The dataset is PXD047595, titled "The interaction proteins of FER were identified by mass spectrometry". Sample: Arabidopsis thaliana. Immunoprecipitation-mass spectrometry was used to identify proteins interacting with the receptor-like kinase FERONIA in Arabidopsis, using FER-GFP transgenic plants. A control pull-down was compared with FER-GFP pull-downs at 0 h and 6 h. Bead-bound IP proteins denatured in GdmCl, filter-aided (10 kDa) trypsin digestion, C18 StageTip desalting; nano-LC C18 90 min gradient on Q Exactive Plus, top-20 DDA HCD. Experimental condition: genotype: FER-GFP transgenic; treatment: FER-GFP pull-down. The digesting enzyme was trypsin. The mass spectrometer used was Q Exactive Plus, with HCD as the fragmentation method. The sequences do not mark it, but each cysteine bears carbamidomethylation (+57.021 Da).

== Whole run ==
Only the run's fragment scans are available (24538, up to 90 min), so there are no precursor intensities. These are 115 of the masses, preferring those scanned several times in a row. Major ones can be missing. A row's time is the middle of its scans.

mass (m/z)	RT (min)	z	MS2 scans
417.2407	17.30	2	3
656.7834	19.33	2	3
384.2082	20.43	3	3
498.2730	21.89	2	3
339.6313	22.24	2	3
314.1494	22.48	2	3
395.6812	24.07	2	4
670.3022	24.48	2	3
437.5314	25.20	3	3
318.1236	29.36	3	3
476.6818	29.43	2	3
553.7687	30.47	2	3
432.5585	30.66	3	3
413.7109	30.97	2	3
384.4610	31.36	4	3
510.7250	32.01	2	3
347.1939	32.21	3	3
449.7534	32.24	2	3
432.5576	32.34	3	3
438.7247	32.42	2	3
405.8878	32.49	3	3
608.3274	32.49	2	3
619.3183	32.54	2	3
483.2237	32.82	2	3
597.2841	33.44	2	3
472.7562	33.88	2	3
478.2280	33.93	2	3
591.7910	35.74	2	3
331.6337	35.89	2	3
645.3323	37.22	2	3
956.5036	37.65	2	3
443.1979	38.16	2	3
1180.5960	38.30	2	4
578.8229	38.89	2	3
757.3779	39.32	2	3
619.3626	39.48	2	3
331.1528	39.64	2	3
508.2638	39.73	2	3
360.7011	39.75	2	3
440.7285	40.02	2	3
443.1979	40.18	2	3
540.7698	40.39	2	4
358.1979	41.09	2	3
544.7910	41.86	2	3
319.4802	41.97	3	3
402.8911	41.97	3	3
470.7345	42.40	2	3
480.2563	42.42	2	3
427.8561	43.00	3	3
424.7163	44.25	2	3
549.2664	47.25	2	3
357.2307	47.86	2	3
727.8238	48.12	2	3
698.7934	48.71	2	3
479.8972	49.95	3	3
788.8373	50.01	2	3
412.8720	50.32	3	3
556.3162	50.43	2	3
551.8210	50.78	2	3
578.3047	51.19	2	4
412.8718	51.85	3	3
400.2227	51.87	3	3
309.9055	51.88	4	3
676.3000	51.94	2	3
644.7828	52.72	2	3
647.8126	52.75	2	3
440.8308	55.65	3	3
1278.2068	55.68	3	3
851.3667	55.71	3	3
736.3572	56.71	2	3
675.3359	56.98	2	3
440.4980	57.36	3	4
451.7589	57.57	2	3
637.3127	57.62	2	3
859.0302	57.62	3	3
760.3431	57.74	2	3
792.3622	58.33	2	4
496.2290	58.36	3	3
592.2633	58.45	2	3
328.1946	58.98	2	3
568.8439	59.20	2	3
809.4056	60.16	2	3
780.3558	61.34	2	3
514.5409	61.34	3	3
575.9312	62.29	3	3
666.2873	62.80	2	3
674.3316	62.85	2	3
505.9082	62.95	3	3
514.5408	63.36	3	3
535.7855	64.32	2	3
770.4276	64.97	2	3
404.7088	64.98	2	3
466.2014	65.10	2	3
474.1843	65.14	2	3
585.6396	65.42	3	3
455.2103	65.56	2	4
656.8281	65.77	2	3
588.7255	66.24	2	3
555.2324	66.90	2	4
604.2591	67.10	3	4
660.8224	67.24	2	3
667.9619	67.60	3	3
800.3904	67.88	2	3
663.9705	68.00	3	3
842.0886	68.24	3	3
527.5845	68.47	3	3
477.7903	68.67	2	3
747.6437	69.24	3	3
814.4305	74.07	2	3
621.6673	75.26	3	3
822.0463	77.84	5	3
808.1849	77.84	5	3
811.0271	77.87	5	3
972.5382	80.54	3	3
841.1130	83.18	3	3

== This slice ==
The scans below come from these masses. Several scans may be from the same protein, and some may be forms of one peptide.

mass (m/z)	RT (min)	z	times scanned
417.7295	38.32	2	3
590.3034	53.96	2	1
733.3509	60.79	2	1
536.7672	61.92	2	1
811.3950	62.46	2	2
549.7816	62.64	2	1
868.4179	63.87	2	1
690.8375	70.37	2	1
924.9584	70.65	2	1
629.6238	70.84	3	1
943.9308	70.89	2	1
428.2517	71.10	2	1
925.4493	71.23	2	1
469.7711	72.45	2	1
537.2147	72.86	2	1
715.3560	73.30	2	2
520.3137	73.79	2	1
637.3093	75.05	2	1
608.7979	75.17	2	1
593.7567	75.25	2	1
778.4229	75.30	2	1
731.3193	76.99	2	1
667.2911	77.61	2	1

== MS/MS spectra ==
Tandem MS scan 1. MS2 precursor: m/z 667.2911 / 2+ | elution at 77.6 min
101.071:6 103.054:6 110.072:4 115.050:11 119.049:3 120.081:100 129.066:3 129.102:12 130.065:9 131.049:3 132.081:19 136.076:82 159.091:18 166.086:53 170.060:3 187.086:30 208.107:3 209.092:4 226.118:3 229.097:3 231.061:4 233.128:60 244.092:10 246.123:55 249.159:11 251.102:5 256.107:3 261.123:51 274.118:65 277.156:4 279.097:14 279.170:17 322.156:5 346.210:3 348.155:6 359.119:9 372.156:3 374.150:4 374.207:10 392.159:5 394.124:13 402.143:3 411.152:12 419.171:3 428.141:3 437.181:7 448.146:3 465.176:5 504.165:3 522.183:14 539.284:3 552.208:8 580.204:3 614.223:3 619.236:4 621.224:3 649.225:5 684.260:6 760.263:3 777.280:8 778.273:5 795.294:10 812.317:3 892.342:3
Rank 1: SWYDDQPYIF
Probability correct: 50%
Not ruled out: SWYDDQPYLF (confidence 50%)
The I/L forms fit the peaks equally well.
Fragment annotation (top candidate): 166.086 [y1] | 279.170 [y2] | 539.284 [y4] | 274.118 [b2] | 437.181 [b3] | 552.208 [b4] | 795.294 [b6] | 892.342 [b7] | 256.107 [b2-H2O] | 419.171 [b3-H2O] | 649.225 [b5-H2O] | 777.280 [b6-H2O] | 778.273 [b6-NH3] | 246.123 [a2] | 226.118 [int. QP] | 231.061 [int. DD] | 233.128 [int. PY-CO] | 244.092 [int. DQ] | 249.159 [int. YI-CO] | 251.102 [int. YD-CO] | 261.123 [int. PY] | 277.156 [int. YI] | 279.097 [int. YD] | 359.119 [int. DDQ] | 374.207 [int. PYI] | 394.124 [int. YDD] | 465.176 [int. WYD] | 522.183 [int. YDDQ] | 580.204 [int. WYDD] | 101.071 [imm Q] | 120.081 [imm F] | 136.076 [imm Y] | 159.091 [imm W]

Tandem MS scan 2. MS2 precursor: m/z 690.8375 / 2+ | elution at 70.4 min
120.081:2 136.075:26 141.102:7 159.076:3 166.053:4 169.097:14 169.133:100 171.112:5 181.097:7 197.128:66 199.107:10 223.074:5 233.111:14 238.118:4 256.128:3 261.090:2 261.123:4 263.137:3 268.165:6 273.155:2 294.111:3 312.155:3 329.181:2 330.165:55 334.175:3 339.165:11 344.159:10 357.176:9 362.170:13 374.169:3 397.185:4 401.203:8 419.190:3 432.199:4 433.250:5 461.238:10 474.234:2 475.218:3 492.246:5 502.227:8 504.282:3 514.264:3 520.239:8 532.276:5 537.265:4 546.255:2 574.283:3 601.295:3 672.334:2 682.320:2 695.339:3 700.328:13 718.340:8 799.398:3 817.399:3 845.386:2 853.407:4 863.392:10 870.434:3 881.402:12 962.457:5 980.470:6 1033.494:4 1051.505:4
Rank 1: YPTGTPTYVAPVD
Probability correct: 99%
Not ruled out: none close
Fragment annotation: 233.111 [y2] | 330.165 [y3] | 401.203 [y4] | 261.123 [b2] | 362.170 [b3] | 419.190 [b4] | 520.239 [b5] | 718.340 [b7] | 881.402 [b8] | 980.470 [b9] | 1051.505 [b10] | 312.155 [y3-H2O] | 344.159 [b3-H2O] | 502.227 [b5-H2O] | 700.328 [b7-H2O] | 863.392 [b8-H2O] | 962.457 [b9-H2O] | 1033.494 [b10-H2O] | 334.175 [a3] | 492.246 [a5] | 853.407 [a8] | 682.320 [precursor-NH3²⁺] | 238.118 [int. PTG-H2O] | 256.128 [int. PTG] | 268.165 [int. VAP] | 357.176 [int. PTGT] | 461.238 [int. PTYV] | 532.276 [int. PTYVA] | 136.075 [imm Y]

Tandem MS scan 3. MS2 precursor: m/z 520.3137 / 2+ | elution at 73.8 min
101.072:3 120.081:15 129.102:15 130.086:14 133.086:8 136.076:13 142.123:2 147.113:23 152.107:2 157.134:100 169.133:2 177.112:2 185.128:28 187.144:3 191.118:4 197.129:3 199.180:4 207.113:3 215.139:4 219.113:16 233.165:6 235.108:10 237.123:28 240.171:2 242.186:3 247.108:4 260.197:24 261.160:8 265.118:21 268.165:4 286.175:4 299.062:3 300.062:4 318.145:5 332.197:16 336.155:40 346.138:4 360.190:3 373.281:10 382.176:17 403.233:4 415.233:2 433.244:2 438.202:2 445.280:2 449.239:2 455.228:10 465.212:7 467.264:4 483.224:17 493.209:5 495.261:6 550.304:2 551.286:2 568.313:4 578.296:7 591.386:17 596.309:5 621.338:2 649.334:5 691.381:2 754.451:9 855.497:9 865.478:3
Rank 1: ALTYAFIIK
Probability correct: 99%
Not ruled out: none close
Fragment annotation: 147.113 [y1] | 260.197 [y2] | 373.281 [y3] | 591.386 [y5] | 754.451 [y6] | 855.497 [y7] | 185.128 [b2] | 286.175 [b3] | 449.239 [b4] | 129.102 [y1-H2O] | 130.086 [y1-NH3] | 242.186 [y2-H2O] | 268.165 [b3-H2O] | 649.334 [b6-H2O] | 157.134 [a2] | 187.144 [int. LT-CO] | 191.118 [int. AF-CO] | 197.129 [int. LT-H2O] | 207.113 [int. YA-CO] | 215.139 [int. LT] | 219.113 [int. AF] | 233.165 [int. FI-CO] | 235.108 [int. YA] | 237.123 [int. TY-CO] | 247.108 [int. TY-H2O] | 261.160 [int. FI] | 265.118 [int. TY] | 318.145 [int. TYA-H2O] | 332.197 [int. AFI] | 336.155 [int. TYA] | 382.176 [int. YAF] | 445.280 [int. AFII] | 483.224 [int. TYAF] | 495.261 [int. YAFI] | 120.081 [imm F] | 136.076 [imm Y]

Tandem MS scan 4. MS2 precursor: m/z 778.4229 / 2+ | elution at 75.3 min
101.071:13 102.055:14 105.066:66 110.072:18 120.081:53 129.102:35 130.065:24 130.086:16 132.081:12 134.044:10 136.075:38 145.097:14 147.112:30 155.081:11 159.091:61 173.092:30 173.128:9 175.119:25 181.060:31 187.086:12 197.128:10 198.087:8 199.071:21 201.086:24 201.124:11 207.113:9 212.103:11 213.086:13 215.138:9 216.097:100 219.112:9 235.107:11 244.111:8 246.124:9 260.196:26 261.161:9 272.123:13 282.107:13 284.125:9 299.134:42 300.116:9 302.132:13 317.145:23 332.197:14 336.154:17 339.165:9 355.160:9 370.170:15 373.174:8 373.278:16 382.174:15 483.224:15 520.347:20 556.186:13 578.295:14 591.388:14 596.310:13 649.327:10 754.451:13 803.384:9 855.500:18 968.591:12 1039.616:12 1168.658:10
Against scan 3, this peptide measures about 516.22 Da heavier. Shared peaks include that scan's y1, y2, y3, y5, y6 and y7.
Rank 1: SQTAEALTYAFIIK
Probability correct: 99%
Not ruled out: none close
Fragment annotation: 147.112 [y1] | 260.196 [y2] | 373.278 [y3] | 520.347 [y4] | 591.388 [y5] | 754.451 [y6] | 855.500 [y7] | 968.591 [y8] | 1039.616 [y9] | 1168.658 [y10] | 216.097 [b2] | 317.145 [b3] | 129.102 [y1-H2O] | 130.086 [y1-NH3] | 198.087 [b2-H2O] | 199.071 [b2-NH3] | 299.134 [b3-H2O] | 300.116 [b3-NH3] | 370.170 [b4-H2O] | 145.097 [int. TA-CO] | 155.081 [int. TA-H2O] | 173.092 [int. TA] | 197.128 [int. LT-H2O] | 201.086 [int. AE] | 207.113 [int. YA-CO] | 215.138 [int. LT] | 219.112 [int. AF] | 235.107 [int. YA] | 261.161 [int. FI] | 272.123 [int. AEA] | 284.125 [int. TAE-H2O] | 302.132 [int. TAE] | 332.197 [int. AFI] | 336.154 [int. TYA] | 373.174 [int. TAEA] | 382.174 [int. YAF] | 483.224 [int. TYAF] | 101.071 [imm Q] | 102.055 [imm E] | 120.081 [imm F] | 136.075 [imm Y]

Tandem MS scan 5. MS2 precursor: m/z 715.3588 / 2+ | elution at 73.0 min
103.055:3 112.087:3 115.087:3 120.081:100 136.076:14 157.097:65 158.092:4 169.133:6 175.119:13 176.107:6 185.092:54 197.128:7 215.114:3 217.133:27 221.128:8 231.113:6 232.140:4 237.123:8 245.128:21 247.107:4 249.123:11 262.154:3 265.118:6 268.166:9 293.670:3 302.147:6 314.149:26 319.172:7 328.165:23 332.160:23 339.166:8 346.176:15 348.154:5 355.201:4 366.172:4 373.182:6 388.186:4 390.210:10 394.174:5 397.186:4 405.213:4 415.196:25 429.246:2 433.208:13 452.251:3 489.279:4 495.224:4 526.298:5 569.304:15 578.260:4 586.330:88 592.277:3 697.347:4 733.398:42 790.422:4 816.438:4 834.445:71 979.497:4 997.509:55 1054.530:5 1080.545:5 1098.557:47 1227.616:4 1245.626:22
Rank 1: SPFTYTFPVASGR
Probability correct: 99%
Not ruled out: none close
Fragment annotation: 175.119 [y1] | 232.140 [y2] | 319.172 [y3] | 390.210 [y4] | 489.279 [y5] | 586.330 [y6] | 293.670 [y6²⁺] | 733.398 [y7] | 834.445 [y8] | 997.509 [y9] | 1098.557 [y10] | 1245.626 [y11] | 185.092 [b2] | 332.160 [b3] | 433.208 [b4] | 158.092 [y1-NH3] | 215.114 [y2-NH3] | 302.147 [y3-NH3] | 373.182 [y4-NH3] | 569.304 [y6-NH3] | 816.438 [y8-H2O] | 979.497 [y9-H2O] | 1080.545 [y10-H2O] | 1227.616 [y11-H2O] | 314.149 [b3-H2O] | 415.196 [b4-H2O] | 578.260 [b5-H2O] | 157.097 [a2] | 405.213 [a4] | 169.133 [int. PV-CO] | 197.128 [int. PV] | 217.133 [int. PF-CO] | 221.128 [int. FT-CO] | 231.113 [int. FT-H2O] | 237.123 [int. TY-CO] | 245.128 [int. PF] | 247.107 [int. TY-H2O] | 249.123 [int. FT] | 265.118 [int. TY] | 268.166 [int. PVA] | 328.165 [int. PFT-H2O] | 346.176 [int. PFT] | 112.087 [imm R-NH3] | 120.081 [imm F] | 136.076 [imm Y]

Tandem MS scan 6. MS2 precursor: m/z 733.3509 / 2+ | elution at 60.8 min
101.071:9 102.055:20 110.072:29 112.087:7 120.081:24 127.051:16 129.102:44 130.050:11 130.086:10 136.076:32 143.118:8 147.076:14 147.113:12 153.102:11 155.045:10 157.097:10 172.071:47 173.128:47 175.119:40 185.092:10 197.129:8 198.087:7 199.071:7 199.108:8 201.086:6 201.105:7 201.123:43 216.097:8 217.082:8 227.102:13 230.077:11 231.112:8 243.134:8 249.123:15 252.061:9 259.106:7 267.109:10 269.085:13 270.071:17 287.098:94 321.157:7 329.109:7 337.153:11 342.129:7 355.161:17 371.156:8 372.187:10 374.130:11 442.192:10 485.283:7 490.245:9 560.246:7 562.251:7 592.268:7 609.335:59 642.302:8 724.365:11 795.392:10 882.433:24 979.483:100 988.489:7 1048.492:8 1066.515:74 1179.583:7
Rank 1: GNDISPSADTGLYR
Probability correct: 99%
Not ruled out: none close
Fragment annotation: 175.119 [y1] | 609.335 [y5] | 724.365 [y6] | 795.392 [y7] | 882.433 [y8] | 979.483 [y9] | 490.245 [y9²⁺] | 1066.515 [y10] | 172.071 [b2] | 287.098 [b3] | 321.157 [y2-NH3] | 155.045 [b2-NH3] | 269.085 [b3-H2O] | 270.071 [b3-NH3] | 259.106 [a3] | 157.097 [int. SP-CO] | 173.128 [int. IS-CO] | 185.092 [int. SP] | 199.071 [int. DT-H2O] | 201.123 [int. IS] | 217.082 [int. DT] | 230.077 [int. ND] | 371.156 [int. PSAD] | 112.087 [imm R-NH3] | 136.076 [imm Y]

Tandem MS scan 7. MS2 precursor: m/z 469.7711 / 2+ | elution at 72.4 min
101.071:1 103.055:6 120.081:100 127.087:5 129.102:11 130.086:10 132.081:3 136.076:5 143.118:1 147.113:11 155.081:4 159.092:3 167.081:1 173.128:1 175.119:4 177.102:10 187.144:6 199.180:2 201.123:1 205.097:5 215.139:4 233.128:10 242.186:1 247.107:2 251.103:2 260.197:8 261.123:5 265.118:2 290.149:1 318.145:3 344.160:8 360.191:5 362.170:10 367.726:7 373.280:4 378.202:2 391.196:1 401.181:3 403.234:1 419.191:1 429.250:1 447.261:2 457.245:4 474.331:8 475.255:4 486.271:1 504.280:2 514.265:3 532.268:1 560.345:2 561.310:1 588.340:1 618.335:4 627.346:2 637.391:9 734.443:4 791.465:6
Rank 1: FGPYTLLK
Probability correct: 99%
Not ruled out: none close
Fragment annotation: 147.113 [y1] | 260.197 [y2] | 373.280 [y3] | 474.331 [y4] | 637.391 [y5] | 734.443 [y6] | 367.726 [y6²⁺] | 791.465 [y7] | 205.097 [b2] | 129.102 [y1-H2O] | 130.086 [y1-NH3] | 242.186 [y2-H2O] | 177.102 [a2] | 127.087 [int. GP-CO] | 155.081 [int. GP] | 187.144 [int. TL-CO] | 215.139 [int. TL] | 233.128 [int. PY-CO] | 247.107 [int. YT-H2O] | 261.123 [int. PY] | 265.118 [int. YT] | 318.145 [int. GPY] | 344.160 [int. PYT-H2O] | 360.191 [int. YTL-H2O] | 362.170 [int. PYT] | 378.202 [int. YTL] | 419.191 [int. GPYT] | 475.255 [int. PYTL] | 588.340 [int. PYTLL] | 120.081 [imm F] | 136.076 [imm Y]

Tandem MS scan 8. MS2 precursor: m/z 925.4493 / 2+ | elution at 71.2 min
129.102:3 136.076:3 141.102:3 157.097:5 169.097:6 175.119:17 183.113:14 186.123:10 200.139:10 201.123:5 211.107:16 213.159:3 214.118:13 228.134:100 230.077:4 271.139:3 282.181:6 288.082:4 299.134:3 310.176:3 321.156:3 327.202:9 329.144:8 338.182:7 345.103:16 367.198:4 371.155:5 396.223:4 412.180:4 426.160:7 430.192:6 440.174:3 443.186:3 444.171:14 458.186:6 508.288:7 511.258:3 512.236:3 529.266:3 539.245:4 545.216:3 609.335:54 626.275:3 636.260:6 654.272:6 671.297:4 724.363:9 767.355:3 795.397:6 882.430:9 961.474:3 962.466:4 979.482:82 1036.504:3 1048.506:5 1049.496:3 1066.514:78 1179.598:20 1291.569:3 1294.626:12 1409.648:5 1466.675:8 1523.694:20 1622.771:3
Against scan 6, this peptide measures about 384.20 Da heavier. Shared peaks include scan 6's y1, y5, y6, y7, y8, y9 and y10. Moved by the same mass: that scan's b3 to 671.297 (b7 here).
Rank 1: LNVGGN[+0.9840]DISPSADTGLYR
Probability correct: 99%
Not ruled out: none close
Fragment annotation: 175.119 [y1] | 338.182 [y2] | 508.288 [y4] | 609.335 [y5] | 724.363 [y6] | 795.397 [y7] | 882.430 [y8] | 979.482 [y9] | 1066.514 [y10] | 1179.598 [y11] | 1294.626 [y12] | 1409.648 [y13] | 1466.675 [y14] | 1523.694 [y15] | 1622.771 [y16] | 228.134 [b2] | 327.202 [b3] | 671.297 [b7] | 321.156 [y2-NH3] | 961.474 [y9-H2O] | 1048.506 [y10-H2O] | 1049.496 [y10-NH3] | 211.107 [b2-NH3] | 310.176 [b3-NH3] | 367.198 [b4-NH3] | 539.245 [b6-NH3] | 654.272 [b7-NH3] | 767.355 [b8-NH3] | 200.139 [a2] | 129.102 [int. VG-CO] | 157.097 [int. VG] | 183.113 [int. IS-H2O] | 186.123 [int. NV-CO] | 201.123 [int. IS] | 214.118 [int. NV] | 230.077 [int. GGN[+0.9840]] | 271.139 [int. NVG] | 288.082 [int. GN[+0.9840]D] | 329.144 [int. VGGN[+0.9840]] | 345.103 [int. GGN[+0.9840]D] | 371.155 [int. PSAD] | 136.076 [imm Y]

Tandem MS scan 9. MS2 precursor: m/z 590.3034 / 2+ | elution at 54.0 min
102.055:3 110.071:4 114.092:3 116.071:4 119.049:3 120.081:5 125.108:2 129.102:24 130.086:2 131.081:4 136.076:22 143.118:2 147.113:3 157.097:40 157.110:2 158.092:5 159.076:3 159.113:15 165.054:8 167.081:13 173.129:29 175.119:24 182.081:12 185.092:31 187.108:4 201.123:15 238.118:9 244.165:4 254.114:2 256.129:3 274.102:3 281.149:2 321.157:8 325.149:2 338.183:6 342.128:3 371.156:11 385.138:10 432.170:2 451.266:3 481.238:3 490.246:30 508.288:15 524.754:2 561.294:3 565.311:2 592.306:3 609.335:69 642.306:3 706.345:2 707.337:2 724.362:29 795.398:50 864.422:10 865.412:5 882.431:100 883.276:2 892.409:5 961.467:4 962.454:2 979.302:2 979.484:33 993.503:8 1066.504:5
Compared with scan 6, the neutral mass is about 286.10 Da lighter. Shared peaks include that scan's y1, y5, y6, y7, y8, y9 and y9²⁺.
Rank 1: ISPSADTGLYR
Probability correct: 99%
Not ruled out: none close
Fragment annotation: 175.119 [y1] | 338.183 [y2] | 451.266 [y3] | 508.288 [y4] | 609.335 [y5] | 724.362 [y6] | 795.398 [y7] | 882.431 [y8] | 979.484 [y9] | 490.246 [y9²⁺] | 201.123 [b2] | 157.110 [y1-H2O] | 158.092 [y1-NH3] | 321.157 [y2-NH3] | 592.306 [y5-NH3] | 706.345 [y6-H2O] | 707.337 [y6-NH3] | 864.422 [y8-H2O] | 865.412 [y8-NH3] | 961.467 [y9-H2O] | 962.454 [y9-NH3] | 481.238 [y9-H2O²⁺] | 524.754 [y10-H2O²⁺] | 173.129 [a2] | 131.081 [int. SA-CO] | 157.097 [int. SP-CO] | 159.076 [int. SA] | 167.081 [int. SP-H2O] | 185.092 [int. SP] | 238.118 [int. PSA-H2O] | 256.129 [int. PSA] | 274.102 [int. SAD] | 371.156 [int. PSAD] | 136.076 [imm Y]

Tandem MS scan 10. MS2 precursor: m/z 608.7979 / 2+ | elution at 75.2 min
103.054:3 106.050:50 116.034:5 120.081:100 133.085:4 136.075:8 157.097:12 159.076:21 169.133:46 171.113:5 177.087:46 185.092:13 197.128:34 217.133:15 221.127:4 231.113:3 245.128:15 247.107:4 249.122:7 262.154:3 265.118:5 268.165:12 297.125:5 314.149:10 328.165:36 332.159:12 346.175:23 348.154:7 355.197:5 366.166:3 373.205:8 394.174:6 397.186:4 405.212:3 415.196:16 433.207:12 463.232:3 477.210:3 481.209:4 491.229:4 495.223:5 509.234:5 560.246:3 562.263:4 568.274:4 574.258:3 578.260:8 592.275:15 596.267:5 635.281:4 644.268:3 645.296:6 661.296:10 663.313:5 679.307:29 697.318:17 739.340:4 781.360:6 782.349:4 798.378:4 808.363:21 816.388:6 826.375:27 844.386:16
Relative to scan 5, the neutral mass is about 213.12 Da lighter. The peaks in common include that scan's b2, b3 and b4. Moved by the same mass: scan 5's y3 to 106.050 (y1 here), y4 to 177.087 (y2 here), y6 to 373.205 (y4 here).
Rank 1: SPFTYTFPVAS
Probability correct: 99%
Not ruled out: none close
Fragment annotation: 106.050 [y1] | 177.087 [y2] | 373.205 [y4] | 185.092 [b2] | 332.159 [b3] | 433.207 [b4] | 596.267 [b5] | 697.318 [b6] | 844.386 [b7] | 159.076 [y2-H2O] | 355.197 [y4-H2O] | 314.149 [b3-H2O] | 415.196 [b4-H2O] | 578.260 [b5-H2O] | 679.307 [b6-H2O] | 826.375 [b7-H2O] | 157.097 [a2] | 405.212 [a4] | 568.274 [a5] | 816.388 [a7] | 169.133 [int. PV-CO] | 171.113 [int. VA] | 197.128 [int. PV] | 217.133 [int. PF-CO] | 221.127 [int. FT-CO] | 231.113 [int. FT-H2O] | 245.128 [int. PF] | 247.107 [int. TY-H2O] | 249.122 [int. FT] | 265.118 [int. TY] | 268.165 [int. PVA] | 328.165 [int. PFT-H2O] | 346.175 [int. PFT] | 348.154 [int. TYT-H2O] | 366.166 [int. TYT] | 120.081 [imm F] | 136.075 [imm Y]

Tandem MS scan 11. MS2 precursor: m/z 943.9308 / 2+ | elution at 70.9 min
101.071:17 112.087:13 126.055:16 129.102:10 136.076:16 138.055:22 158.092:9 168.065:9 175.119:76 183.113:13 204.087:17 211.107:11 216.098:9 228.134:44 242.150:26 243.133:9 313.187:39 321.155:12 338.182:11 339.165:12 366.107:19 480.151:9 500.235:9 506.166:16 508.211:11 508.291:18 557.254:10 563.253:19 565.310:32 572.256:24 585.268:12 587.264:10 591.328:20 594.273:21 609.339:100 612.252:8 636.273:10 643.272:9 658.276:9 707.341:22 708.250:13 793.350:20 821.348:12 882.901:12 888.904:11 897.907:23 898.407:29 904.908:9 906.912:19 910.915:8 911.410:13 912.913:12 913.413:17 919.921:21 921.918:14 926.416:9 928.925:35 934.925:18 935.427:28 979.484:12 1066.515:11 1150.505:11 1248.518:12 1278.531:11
Rank 1: LNVGGNDISPSADTGLYR with a calcium ion in place of two protons (+37.947 Da) (unlocalised)
Probability correct: 40%
Not ruled out: none close
Fragment annotation: 175.119 [y1] | 338.182 [y2] | 508.291 [y4] | 609.339 [y5] | 979.484 [y9] | 1066.515 [y10] | 228.134 [b2] | 821.348 [b8] | 1278.531 [b13] | 158.092 [y1-NH3] | 321.155 [y2-NH3] | 591.328 [y5-H2O] | 707.341 [y6-NH3] | 658.276 [y12-NH3²⁺] | 211.107 [b2-NH3] | 793.350 [a8] | 934.925 [precursor-H2O²⁺] | 935.427 [precursor-NH3²⁺] | 112.087 [imm R-NH3] | 136.076 [imm Y]

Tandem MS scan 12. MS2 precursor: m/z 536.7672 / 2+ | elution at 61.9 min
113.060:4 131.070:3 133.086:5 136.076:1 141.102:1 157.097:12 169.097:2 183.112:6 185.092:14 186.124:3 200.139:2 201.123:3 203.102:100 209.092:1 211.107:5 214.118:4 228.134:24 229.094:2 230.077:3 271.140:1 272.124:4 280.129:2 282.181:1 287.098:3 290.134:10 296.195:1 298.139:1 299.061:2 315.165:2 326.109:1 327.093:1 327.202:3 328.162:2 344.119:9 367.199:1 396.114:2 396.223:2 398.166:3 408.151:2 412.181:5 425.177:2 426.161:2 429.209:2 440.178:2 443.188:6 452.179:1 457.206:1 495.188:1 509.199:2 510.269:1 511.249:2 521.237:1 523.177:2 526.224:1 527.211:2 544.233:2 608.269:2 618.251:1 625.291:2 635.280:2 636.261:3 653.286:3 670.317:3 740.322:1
Rank 1: LNVGGNDISPS
Probability correct: 99%
Not ruled out: none close
Fragment annotation: 203.102 [y2] | 290.134 [y3] | 228.134 [b2] | 327.202 [b3] | 670.317 [b7] | 185.092 [y2-H2O] | 272.124 [y3-H2O] | 211.107 [b2-NH3] | 367.199 [b4-NH3] | 653.286 [b7-NH3] | 200.139 [a2] | 157.097 [int. VG] | 183.112 [int. IS-H2O] | 186.124 [int. NV-CO] | 201.123 [int. IS] | 214.118 [int. NV] | 229.094 [int. GGN] | 230.077 [int. ND] | 271.140 [int. NVG] | 287.098 [int. GND] | 328.162 [int. NVGG] | 344.119 [int. GGND]

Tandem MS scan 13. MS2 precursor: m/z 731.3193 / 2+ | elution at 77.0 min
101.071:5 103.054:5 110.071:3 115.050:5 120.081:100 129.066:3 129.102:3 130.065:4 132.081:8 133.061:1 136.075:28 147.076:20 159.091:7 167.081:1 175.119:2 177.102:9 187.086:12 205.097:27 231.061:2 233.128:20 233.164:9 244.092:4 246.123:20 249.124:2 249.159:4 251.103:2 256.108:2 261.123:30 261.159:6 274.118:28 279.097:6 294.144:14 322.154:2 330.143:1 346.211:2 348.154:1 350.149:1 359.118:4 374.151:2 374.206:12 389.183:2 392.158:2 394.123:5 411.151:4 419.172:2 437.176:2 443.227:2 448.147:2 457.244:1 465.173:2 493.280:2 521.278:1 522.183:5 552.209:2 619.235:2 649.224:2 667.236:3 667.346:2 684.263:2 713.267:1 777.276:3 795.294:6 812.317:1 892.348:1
Rank 1: SWYDDQPYIFGA
Probability correct: 50%
Not ruled out: SWYDDQPYLFGA (confidence 50%)
The I/L forms fit the peaks equally well.
Fragment annotation (top candidate): 147.076 [y2] | 294.144 [y3] | 667.346 [y6] | 274.118 [b2] | 552.209 [b4] | 667.236 [b5] | 795.294 [b6] | 892.348 [b7] | 129.066 [y2-H2O] | 256.108 [b2-H2O] | 419.172 [b3-H2O] | 649.224 [b5-H2O] | 777.276 [b6-H2O] | 246.123 [a2] | 177.102 [int. FG-CO] | 205.097 [int. FG] | 231.061 [int. DD] | 233.128 [int. PY-CO] | 233.164 [int. IF-CO] | 244.092 [int. DQ] | 251.103 [int. YD-CO] | 261.123 [int. PY] | 261.159 [int. IF] | 279.097 [int. YD] | 322.154 [int. WY-CO] | 350.149 [int. WY] | 359.118 [int. DDQ] | 374.206 [int. PYI] | 389.183 [int. QPY] | 394.123 [int. YDD] | 521.278 [int. PYIF] | 522.183 [int. YDDQ] | 101.071 [imm Q] | 120.081 [imm F] | 136.075 [imm Y] | 159.091 [imm W]

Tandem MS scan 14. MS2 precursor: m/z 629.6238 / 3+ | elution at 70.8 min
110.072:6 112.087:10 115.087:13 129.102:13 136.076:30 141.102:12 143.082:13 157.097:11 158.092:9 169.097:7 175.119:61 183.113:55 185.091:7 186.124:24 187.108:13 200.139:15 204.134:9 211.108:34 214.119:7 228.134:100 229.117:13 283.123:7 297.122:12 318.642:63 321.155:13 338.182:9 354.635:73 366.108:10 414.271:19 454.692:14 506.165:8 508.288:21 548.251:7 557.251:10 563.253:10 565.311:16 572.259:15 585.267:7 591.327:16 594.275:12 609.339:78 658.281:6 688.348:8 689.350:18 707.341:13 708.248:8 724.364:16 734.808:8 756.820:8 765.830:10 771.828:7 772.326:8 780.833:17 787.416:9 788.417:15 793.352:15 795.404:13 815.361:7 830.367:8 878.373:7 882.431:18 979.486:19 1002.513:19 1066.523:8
Compared with scan 8, this peptide measures about 36.97 Da heavier. The peaks in common include scan 8's y2, y4, y5, y6, y7, y8, y9 and y10.
Rank 1: LNVGGNDISPSADTGLYR plus a calcium ion in place of two protons (+37.947 Da), site not determined
Probability correct: 90%
Not ruled out: none close
Fragment annotation: 175.119 [y1] | 338.182 [y2] | 508.288 [y4] | 609.339 [y5] | 724.364 [y6] | 795.404 [y7] | 882.431 [y8] | 979.486 [y9] | 1066.523 [y10] | 780.833 [y15²⁺] | 830.367 [y16²⁺] | 228.134 [b2] | 158.092 [y1-NH3] | 321.155 [y2-NH3] | 591.327 [y5-H2O] | 707.341 [y6-NH3] | 658.281 [y12-NH3²⁺] | 771.828 [y15-H2O²⁺] | 772.326 [y15-NH3²⁺] | 211.108 [b2-NH3] | 200.139 [a2] | 129.102 [int. VG-CO] | 157.097 [int. VG] | 185.091 [int. SP] | 186.124 [int. NV-CO] | 214.119 [int. NV] | 112.087 [imm R-NH3] | 136.076 [imm Y]

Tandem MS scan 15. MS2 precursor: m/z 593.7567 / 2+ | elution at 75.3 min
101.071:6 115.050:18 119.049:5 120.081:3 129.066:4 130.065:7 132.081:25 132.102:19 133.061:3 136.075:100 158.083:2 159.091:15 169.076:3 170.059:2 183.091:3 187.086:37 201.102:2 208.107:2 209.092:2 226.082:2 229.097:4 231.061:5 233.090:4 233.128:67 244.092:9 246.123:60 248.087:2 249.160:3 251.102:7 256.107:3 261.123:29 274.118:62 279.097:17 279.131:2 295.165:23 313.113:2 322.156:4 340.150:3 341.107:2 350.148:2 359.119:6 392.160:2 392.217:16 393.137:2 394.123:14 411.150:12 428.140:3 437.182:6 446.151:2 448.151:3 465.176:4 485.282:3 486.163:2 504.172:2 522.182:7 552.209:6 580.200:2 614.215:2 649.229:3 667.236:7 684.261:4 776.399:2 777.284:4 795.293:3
Rank 1: SWYDDQPYI
Probability correct: 50%
Not ruled out: SWYDDQPYL (confidence 50%)
The I/L forms fit the peaks equally well.
Fragment annotation (top candidate): 132.102 [y1] | 295.165 [y2] | 392.217 [y3] | 274.118 [b2] | 437.182 [b3] | 552.209 [b4] | 667.236 [b5] | 795.293 [b6] | 256.107 [b2-H2O] | 649.229 [b5-H2O] | 777.284 [b6-H2O] | 246.123 [a2] | 231.061 [int. DD] | 233.128 [int. PY-CO] | 244.092 [int. DQ] | 251.102 [int. YD-CO] | 261.123 [int. PY] | 279.097 [int. YD] | 322.156 [int. WY-CO] | 350.148 [int. WY] | 359.119 [int. DDQ] | 394.123 [int. YDD] | 465.176 [int. WYD] | 522.182 [int. YDDQ] | 580.200 [int. WYDD] | 101.071 [imm Q] | 136.075 [imm Y] | 159.091 [imm W]

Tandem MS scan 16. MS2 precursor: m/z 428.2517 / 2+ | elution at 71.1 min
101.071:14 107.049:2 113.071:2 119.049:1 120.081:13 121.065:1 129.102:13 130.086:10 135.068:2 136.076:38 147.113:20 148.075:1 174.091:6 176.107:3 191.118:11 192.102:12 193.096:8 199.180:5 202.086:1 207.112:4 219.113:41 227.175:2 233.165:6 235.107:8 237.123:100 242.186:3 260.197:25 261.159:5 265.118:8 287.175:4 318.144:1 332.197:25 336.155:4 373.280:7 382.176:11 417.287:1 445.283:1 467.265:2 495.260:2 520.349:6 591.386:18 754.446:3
Relative to scan 3, the neutral mass is about 184.12 Da lighter. The peaks in common include scan 3's y1, y2, y3, y5 and y6. Shifted by that mass: scan 3's b4 to 265.118 (b2 here).
Rank 1: TYAFIIK
Probability correct: 99%
Not ruled out: none close
Fragment annotation: 147.113 [y1] | 260.197 [y2] | 373.280 [y3] | 520.349 [y4] | 591.386 [y5] | 754.446 [y6] | 265.118 [b2] | 336.155 [b3] | 129.102 [y1-H2O] | 130.086 [y1-NH3] | 242.186 [y2-H2O] | 318.144 [b3-H2O] | 237.123 [a2] | 191.118 [int. AF-CO] | 199.180 [int. II-CO] | 207.112 [int. YA-CO] | 219.113 [int. AF] | 227.175 [int. II] | 233.165 [int. FI-CO] | 235.107 [int. YA] | 261.159 [int. FI] | 332.197 [int. AFI] | 382.176 [int. YAF] | 445.283 [int. AFII] | 495.260 [int. YAFI] | 120.081 [imm F] | 136.076 [imm Y]

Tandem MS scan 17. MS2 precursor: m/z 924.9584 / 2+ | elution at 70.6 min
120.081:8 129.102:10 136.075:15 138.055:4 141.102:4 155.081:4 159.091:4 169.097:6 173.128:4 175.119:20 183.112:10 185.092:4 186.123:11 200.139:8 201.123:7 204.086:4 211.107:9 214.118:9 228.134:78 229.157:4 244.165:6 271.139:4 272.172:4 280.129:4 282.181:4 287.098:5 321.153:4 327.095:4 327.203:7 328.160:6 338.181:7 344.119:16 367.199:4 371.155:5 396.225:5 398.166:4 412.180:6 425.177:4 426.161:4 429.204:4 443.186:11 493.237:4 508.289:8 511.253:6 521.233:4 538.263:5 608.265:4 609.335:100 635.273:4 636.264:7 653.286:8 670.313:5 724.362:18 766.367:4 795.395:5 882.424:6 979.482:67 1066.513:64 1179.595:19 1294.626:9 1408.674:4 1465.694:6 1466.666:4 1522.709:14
Relative to scan 8, this peptide measures about 0.98 Da lighter. Shared peaks include that scan's y5, y6, y7, y8, y9, y10, y11 and y12. Shifted by that mass: that scan's b7 to 670.313, y13 to 1408.674, y14 to 1465.694, y15 to 1522.709.
Rank 1: LNVGGNDISPSADTGLYR
Probability correct: 99%
Not ruled out: none close
Fragment annotation: 175.119 [y1] | 338.181 [y2] | 508.289 [y4] | 609.335 [y5] | 724.362 [y6] | 795.395 [y7] | 882.424 [y8] | 979.482 [y9] | 1066.513 [y10] | 1179.595 [y11] | 1294.626 [y12] | 1408.674 [y13] | 1465.694 [y14] | 1522.709 [y15] | 228.134 [b2] | 327.203 [b3] | 670.313 [b7] | 321.153 [y2-NH3] | 211.107 [b2-NH3] | 367.199 [b4-NH3] | 538.263 [b6-NH3] | 653.286 [b7-NH3] | 766.367 [b8-NH3] | 200.139 [a2] | 173.128 [int. IS-CO] | 183.112 [int. IS-H2O] | 185.092 [int. SP] | 186.123 [int. NV-CO] | 201.123 [int. IS] | 214.118 [int. NV] | 271.139 [int. NVG] | 287.098 [int. GND] | 328.160 [int. NVGG] | 344.119 [int. GGND] | 371.155 [int. PSAD] | 136.075 [imm Y]

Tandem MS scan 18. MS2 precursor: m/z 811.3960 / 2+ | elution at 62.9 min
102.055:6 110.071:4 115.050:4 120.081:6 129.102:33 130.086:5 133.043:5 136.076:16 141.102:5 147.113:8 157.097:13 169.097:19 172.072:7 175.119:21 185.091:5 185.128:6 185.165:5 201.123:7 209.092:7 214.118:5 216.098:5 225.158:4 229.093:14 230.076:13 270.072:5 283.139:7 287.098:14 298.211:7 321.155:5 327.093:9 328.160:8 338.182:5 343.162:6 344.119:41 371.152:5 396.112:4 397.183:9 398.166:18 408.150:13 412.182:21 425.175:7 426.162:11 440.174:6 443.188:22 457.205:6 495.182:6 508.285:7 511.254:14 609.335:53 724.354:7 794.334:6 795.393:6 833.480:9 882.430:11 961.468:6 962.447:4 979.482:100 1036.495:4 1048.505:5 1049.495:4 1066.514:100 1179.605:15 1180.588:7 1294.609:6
Against scan 6, this peptide measures about 156.09 Da heavier. Recurring here: scan 6's y1, y5, y6, y7, y8, y9 and y10. Moved by the same mass: scan 6's b2 to 328.160 (b4 here), b3 to 443.188 (b5 here).
Rank 1: VGGNDISPSADTGLYR
Probability correct: 99%
Not ruled out: none close
Fragment annotation: 175.119 [y1] | 338.182 [y2] | 508.285 [y4] | 609.335 [y5] | 724.354 [y6] | 795.393 [y7] | 882.430 [y8] | 979.482 [y9] | 1066.514 [y10] | 1179.605 [y11] | 157.097 [b2] | 214.118 [b3] | 328.160 [b4] | 443.188 [b5] | 321.155 [y2-NH3] | 961.468 [y9-H2O] | 962.447 [y9-NH3] | 1048.505 [y10-H2O] | 1049.495 [y10-NH3] | 425.175 [b5-H2O] | 426.162 [b5-NH3] | 129.102 [a2] | 115.050 [int. GG] | 172.072 [int. GN] | 185.091 [int. SP] | 201.123 [int. IS] | 229.093 [int. GGN] | 230.076 [int. ND] | 287.098 [int. GND] | 343.162 [int. NDI] | 344.119 [int. GGND] | 136.076 [imm Y]

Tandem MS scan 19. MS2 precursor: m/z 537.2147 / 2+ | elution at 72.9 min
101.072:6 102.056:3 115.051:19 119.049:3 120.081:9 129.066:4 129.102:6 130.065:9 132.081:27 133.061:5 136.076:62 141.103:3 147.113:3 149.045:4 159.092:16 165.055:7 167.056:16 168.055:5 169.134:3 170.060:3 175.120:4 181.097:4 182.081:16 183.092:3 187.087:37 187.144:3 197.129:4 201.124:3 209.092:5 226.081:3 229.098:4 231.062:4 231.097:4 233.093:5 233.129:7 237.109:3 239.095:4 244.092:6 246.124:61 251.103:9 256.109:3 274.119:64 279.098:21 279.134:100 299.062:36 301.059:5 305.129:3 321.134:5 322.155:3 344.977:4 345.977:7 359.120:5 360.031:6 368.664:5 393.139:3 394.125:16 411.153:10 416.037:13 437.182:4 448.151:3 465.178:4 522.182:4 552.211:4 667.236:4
Rank 1: SWYDDQPY
Probability correct: 99%
Not ruled out: none close
Fragment annotation: 182.081 [y1] | 279.134 [y2] | 274.119 [b2] | 437.182 [b3] | 552.211 [b4] | 667.236 [b5] | 256.109 [b2-H2O] | 246.124 [a2] | 231.062 [int. DD] | 244.092 [int. DQ] | 251.103 [int. YD-CO] | 279.098 [int. YD] | 359.120 [int. DDQ] | 394.125 [int. YDD] | 465.178 [int. WYD] | 522.182 [int. YDDQ] | 101.072 [imm Q] | 136.076 [imm Y] | 159.092 [imm W]

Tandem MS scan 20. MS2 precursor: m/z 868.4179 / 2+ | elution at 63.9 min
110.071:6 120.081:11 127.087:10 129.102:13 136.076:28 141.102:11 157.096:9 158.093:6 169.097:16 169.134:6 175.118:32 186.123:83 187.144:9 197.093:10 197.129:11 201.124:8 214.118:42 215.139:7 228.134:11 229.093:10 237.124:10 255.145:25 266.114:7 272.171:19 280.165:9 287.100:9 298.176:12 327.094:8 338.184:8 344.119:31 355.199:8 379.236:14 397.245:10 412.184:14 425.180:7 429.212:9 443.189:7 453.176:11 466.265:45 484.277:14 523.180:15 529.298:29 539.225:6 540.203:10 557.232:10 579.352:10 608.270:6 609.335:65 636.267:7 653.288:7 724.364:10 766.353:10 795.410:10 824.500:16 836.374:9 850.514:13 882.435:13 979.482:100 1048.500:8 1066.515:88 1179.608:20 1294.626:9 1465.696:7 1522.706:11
Compared with scan 17, this peptide measures about 113.08 Da lighter. The peaks in common include scan 17's y7, y8, y9, y10, y11, y12, y14 and y15. Shifted by that mass: that scan's b3 to 214.118 (b2 here), b7 to 557.232 (b6 here).
Rank 1: NVGGNDISPSADTGLYR
Probability correct: 99%
Not ruled out: none close
Fragment annotation: 175.118 [y1] | 338.184 [y2] | 609.335 [y5] | 724.364 [y6] | 795.410 [y7] | 882.435 [y8] | 979.482 [y9] | 1066.515 [y10] | 1179.608 [y11] | 1294.626 [y12] | 1465.696 [y14] | 1522.706 [y15] | 214.118 [b2] | 557.232 [b6] | 158.093 [y1-NH3] | 1048.500 [y10-H2O] | 197.093 [b2-NH3] | 425.180 [b5-NH3] | 539.225 [b6-H2O] | 540.203 [b6-NH3] | 653.288 [b7-NH3] | 836.374 [b9-H2O] | 186.123 [a2] | 129.102 [int. VG-CO] | 157.096 [int. VG] | 201.124 [int. IS] | 229.093 [int. GGN] | 280.165 [int. ISP-H2O] | 287.100 [int. GND] | 298.176 [int. ISP] | 344.119 [int. GGND] | 136.076 [imm Y]

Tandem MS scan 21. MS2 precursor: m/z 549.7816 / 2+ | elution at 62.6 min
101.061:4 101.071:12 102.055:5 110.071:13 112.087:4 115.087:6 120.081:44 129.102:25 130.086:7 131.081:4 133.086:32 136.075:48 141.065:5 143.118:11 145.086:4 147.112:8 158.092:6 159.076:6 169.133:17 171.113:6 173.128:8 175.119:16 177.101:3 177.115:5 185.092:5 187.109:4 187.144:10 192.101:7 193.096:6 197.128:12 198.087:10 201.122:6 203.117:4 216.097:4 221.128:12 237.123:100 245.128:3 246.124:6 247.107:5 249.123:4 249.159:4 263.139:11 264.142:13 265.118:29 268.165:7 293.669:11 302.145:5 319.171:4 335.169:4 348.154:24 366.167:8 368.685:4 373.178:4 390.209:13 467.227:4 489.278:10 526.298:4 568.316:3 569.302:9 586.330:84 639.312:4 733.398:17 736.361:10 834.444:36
Against scan 5, the neutral mass is about 331.15 Da lighter. Recurring here: scan 5's y1, y3, y4, y5, y6, y6²⁺, y7 and y8.
Rank 1: TYTFPVASGR
Probability correct: 99%
Not ruled out: none close
Fragment annotation: 175.119 [y1] | 319.171 [y3] | 390.209 [y4] | 489.278 [y5] | 586.330 [y6] | 293.669 [y6²⁺] | 733.398 [y7] | 834.444 [y8] | 265.118 [b2] | 366.167 [b3] | 158.092 [y1-NH3] | 302.145 [y3-NH3] | 373.178 [y4-NH3] | 568.316 [y6-H2O] | 569.302 [y6-NH3] | 247.107 [b2-H2O] | 348.154 [b3-H2O] | 237.123 [a2] | 131.081 [int. AS-CO] | 141.065 [int. AS-H2O] | 143.118 [int. VA-CO] | 159.076 [int. AS] | 169.133 [int. PV-CO] | 171.113 [int. VA] | 197.128 [int. PV] | 198.087 [int. ASG-H2O] | 216.097 [int. ASG] | 221.128 [int. TF-CO] | 245.128 [int. FP] | 249.123 [int. TF] | 268.165 [int. PVA] | 112.087 [imm R-NH3] | 120.081 [imm F] | 136.075 [imm Y]

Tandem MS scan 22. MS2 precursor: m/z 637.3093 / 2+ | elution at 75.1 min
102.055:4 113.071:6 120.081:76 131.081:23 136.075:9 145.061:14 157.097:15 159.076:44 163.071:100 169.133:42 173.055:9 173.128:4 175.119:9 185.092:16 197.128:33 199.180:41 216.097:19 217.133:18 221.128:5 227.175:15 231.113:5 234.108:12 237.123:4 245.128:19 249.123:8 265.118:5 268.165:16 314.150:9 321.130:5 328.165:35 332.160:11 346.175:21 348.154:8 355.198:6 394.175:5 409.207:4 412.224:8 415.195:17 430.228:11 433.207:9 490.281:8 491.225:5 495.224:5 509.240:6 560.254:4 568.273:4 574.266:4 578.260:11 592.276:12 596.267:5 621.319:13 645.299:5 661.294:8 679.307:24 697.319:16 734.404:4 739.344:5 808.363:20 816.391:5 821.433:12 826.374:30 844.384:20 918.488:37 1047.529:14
Compared with scan 10, the neutral mass is about 57.02 Da heavier. Shared peaks include scan 10's b2, b3, b4, b5, b6 and b7. Shifted by that mass: that scan's y1 to 163.071 (y2 here), y2 to 234.108 (y3 here), y4 to 430.228 (y5 here).
Rank 1: SPFTYTFPVASG
Probability correct: 99%
Not ruled out: none close
Fragment annotation: 163.071 [y2] | 234.108 [y3] | 430.228 [y5] | 185.092 [b2] | 332.160 [b3] | 433.207 [b4] | 596.267 [b5] | 697.319 [b6] | 844.384 [b7] | 145.061 [y2-H2O] | 216.097 [y3-H2O] | 314.150 [b3-H2O] | 415.195 [b4-H2O] | 578.260 [b5-H2O] | 679.307 [b6-H2O] | 826.374 [b7-H2O] | 157.097 [a2] | 568.273 [a5] | 816.391 [a7] | 131.081 [int. AS-CO] | 159.076 [int. AS] | 169.133 [int. PV-CO] | 197.128 [int. PV] | 217.133 [int. PF-CO] | 221.128 [int. FT-CO] | 231.113 [int. FT-H2O] | 237.123 [int. TY-CO] | 245.128 [int. PF] | 249.123 [int. FT] | 265.118 [int. TY] | 268.165 [int. PVA] | 328.165 [int. PFT-H2O] | 346.175 [int. PFT] | 355.198 [int. PVAS] | 509.240 [int. PFTY] | 120.081 [imm F] | 136.075 [imm Y]

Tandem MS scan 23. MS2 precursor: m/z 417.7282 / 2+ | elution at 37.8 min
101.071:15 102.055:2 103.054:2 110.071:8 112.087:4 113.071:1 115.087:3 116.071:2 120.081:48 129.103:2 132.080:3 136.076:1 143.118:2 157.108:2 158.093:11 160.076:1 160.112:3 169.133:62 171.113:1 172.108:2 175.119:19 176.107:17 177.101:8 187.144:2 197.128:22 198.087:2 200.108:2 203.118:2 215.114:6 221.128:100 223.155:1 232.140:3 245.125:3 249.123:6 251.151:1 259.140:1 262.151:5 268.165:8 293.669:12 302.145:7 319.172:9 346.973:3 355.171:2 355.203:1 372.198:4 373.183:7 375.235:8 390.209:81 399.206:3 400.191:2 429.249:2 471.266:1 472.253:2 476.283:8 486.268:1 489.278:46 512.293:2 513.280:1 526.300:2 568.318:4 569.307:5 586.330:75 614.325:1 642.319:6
Compared with scan 21, this peptide measures about 264.11 Da lighter. The peaks in common include that scan's y1, y3, y4, y5, y6 and y6²⁺.
Rank 1: TFPVASGR
Probability correct: 99%
Not ruled out: none close
Fragment annotation: 175.119 [y1] | 232.140 [y2] | 319.172 [y3] | 390.209 [y4] | 489.278 [y5] | 586.330 [y6] | 293.669 [y6²⁺] | 249.123 [b2] | 157.108 [y1-H2O] | 158.093 [y1-NH3] | 215.114 [y2-NH3] | 302.145 [y3-NH3] | 372.198 [y4-H2O] | 373.183 [y4-NH3] | 471.266 [y5-H2O] | 472.253 [y5-NH3] | 568.318 [y6-H2O] | 569.307 [y6-NH3] | 642.319 [b7-H2O] | 221.128 [a2] | 143.118 [int. VA-CO] | 169.133 [int. PV-CO] | 171.113 [int. VA] | 197.128 [int. PV] | 268.165 [int. PVA] | 112.087 [imm R-NH3] | 120.081 [imm F]

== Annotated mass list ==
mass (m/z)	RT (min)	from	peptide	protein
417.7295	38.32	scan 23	TFPVASGR	FER
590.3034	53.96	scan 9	ISPSADTGLYR	FER
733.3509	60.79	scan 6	GNDISPSADTGLYR	FER
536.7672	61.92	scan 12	LNVGGNDISPS	FER
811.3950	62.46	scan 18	VGGNDISPSADTGLYR	FER
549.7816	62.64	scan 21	TYTFPVASGR	FER
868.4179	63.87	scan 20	NVGGNDISPSADTGLYR	FER
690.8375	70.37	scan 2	YPTGTPTYVAPVD	FER
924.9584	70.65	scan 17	LNVGGNDISPSADTGLYR	FER
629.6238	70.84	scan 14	LNVGGNDISPSADTGLYR + a calcium ion in place of two protons (+37.947 Da) (site open)	FER
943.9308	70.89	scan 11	LNVGGNDISPSADTGLYR + a calcium ion in place of two protons (+37.947 Da) (site open) (only a guess)	FER, if the peptide is right
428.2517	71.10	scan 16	TYAFIIK	FER
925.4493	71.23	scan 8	LNVGGN[+0.9840]DISPSADTGLYR	FER
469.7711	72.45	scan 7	FGPYTLLK	FER
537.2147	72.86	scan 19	SWYDDQPY	FER
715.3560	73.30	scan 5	SPFTYTFPVASGR	FER
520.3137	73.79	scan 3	ALTYAFIIK	FER
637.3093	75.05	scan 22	SPFTYTFPVASG	FER
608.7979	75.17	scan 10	SPFTYTFPVAS	FER
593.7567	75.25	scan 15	SWYDDQPYI (I or L uncertain)	FER
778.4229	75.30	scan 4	SQTAEALTYAFIIK	FER
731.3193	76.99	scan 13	SWYDDQPYIFGA (I or L uncertain)	FER
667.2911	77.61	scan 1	SWYDDQPYIF (I or L uncertain)	FER

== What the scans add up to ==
- Scans 1, 2, 3, 4, 5, 6, 7, 8, 9, 10, 12, 13, 14, 15, 16, 17, 18, 19, 20, 21, 22 and 23: 20 peptides of Receptor-like protein kinase FERONIA (FER, Q9SCZ4). These scans cover residues 96-108, 134-141, 146-159, 229-258 and 274-286 of its 895 residues. Scan 11 may belong here too.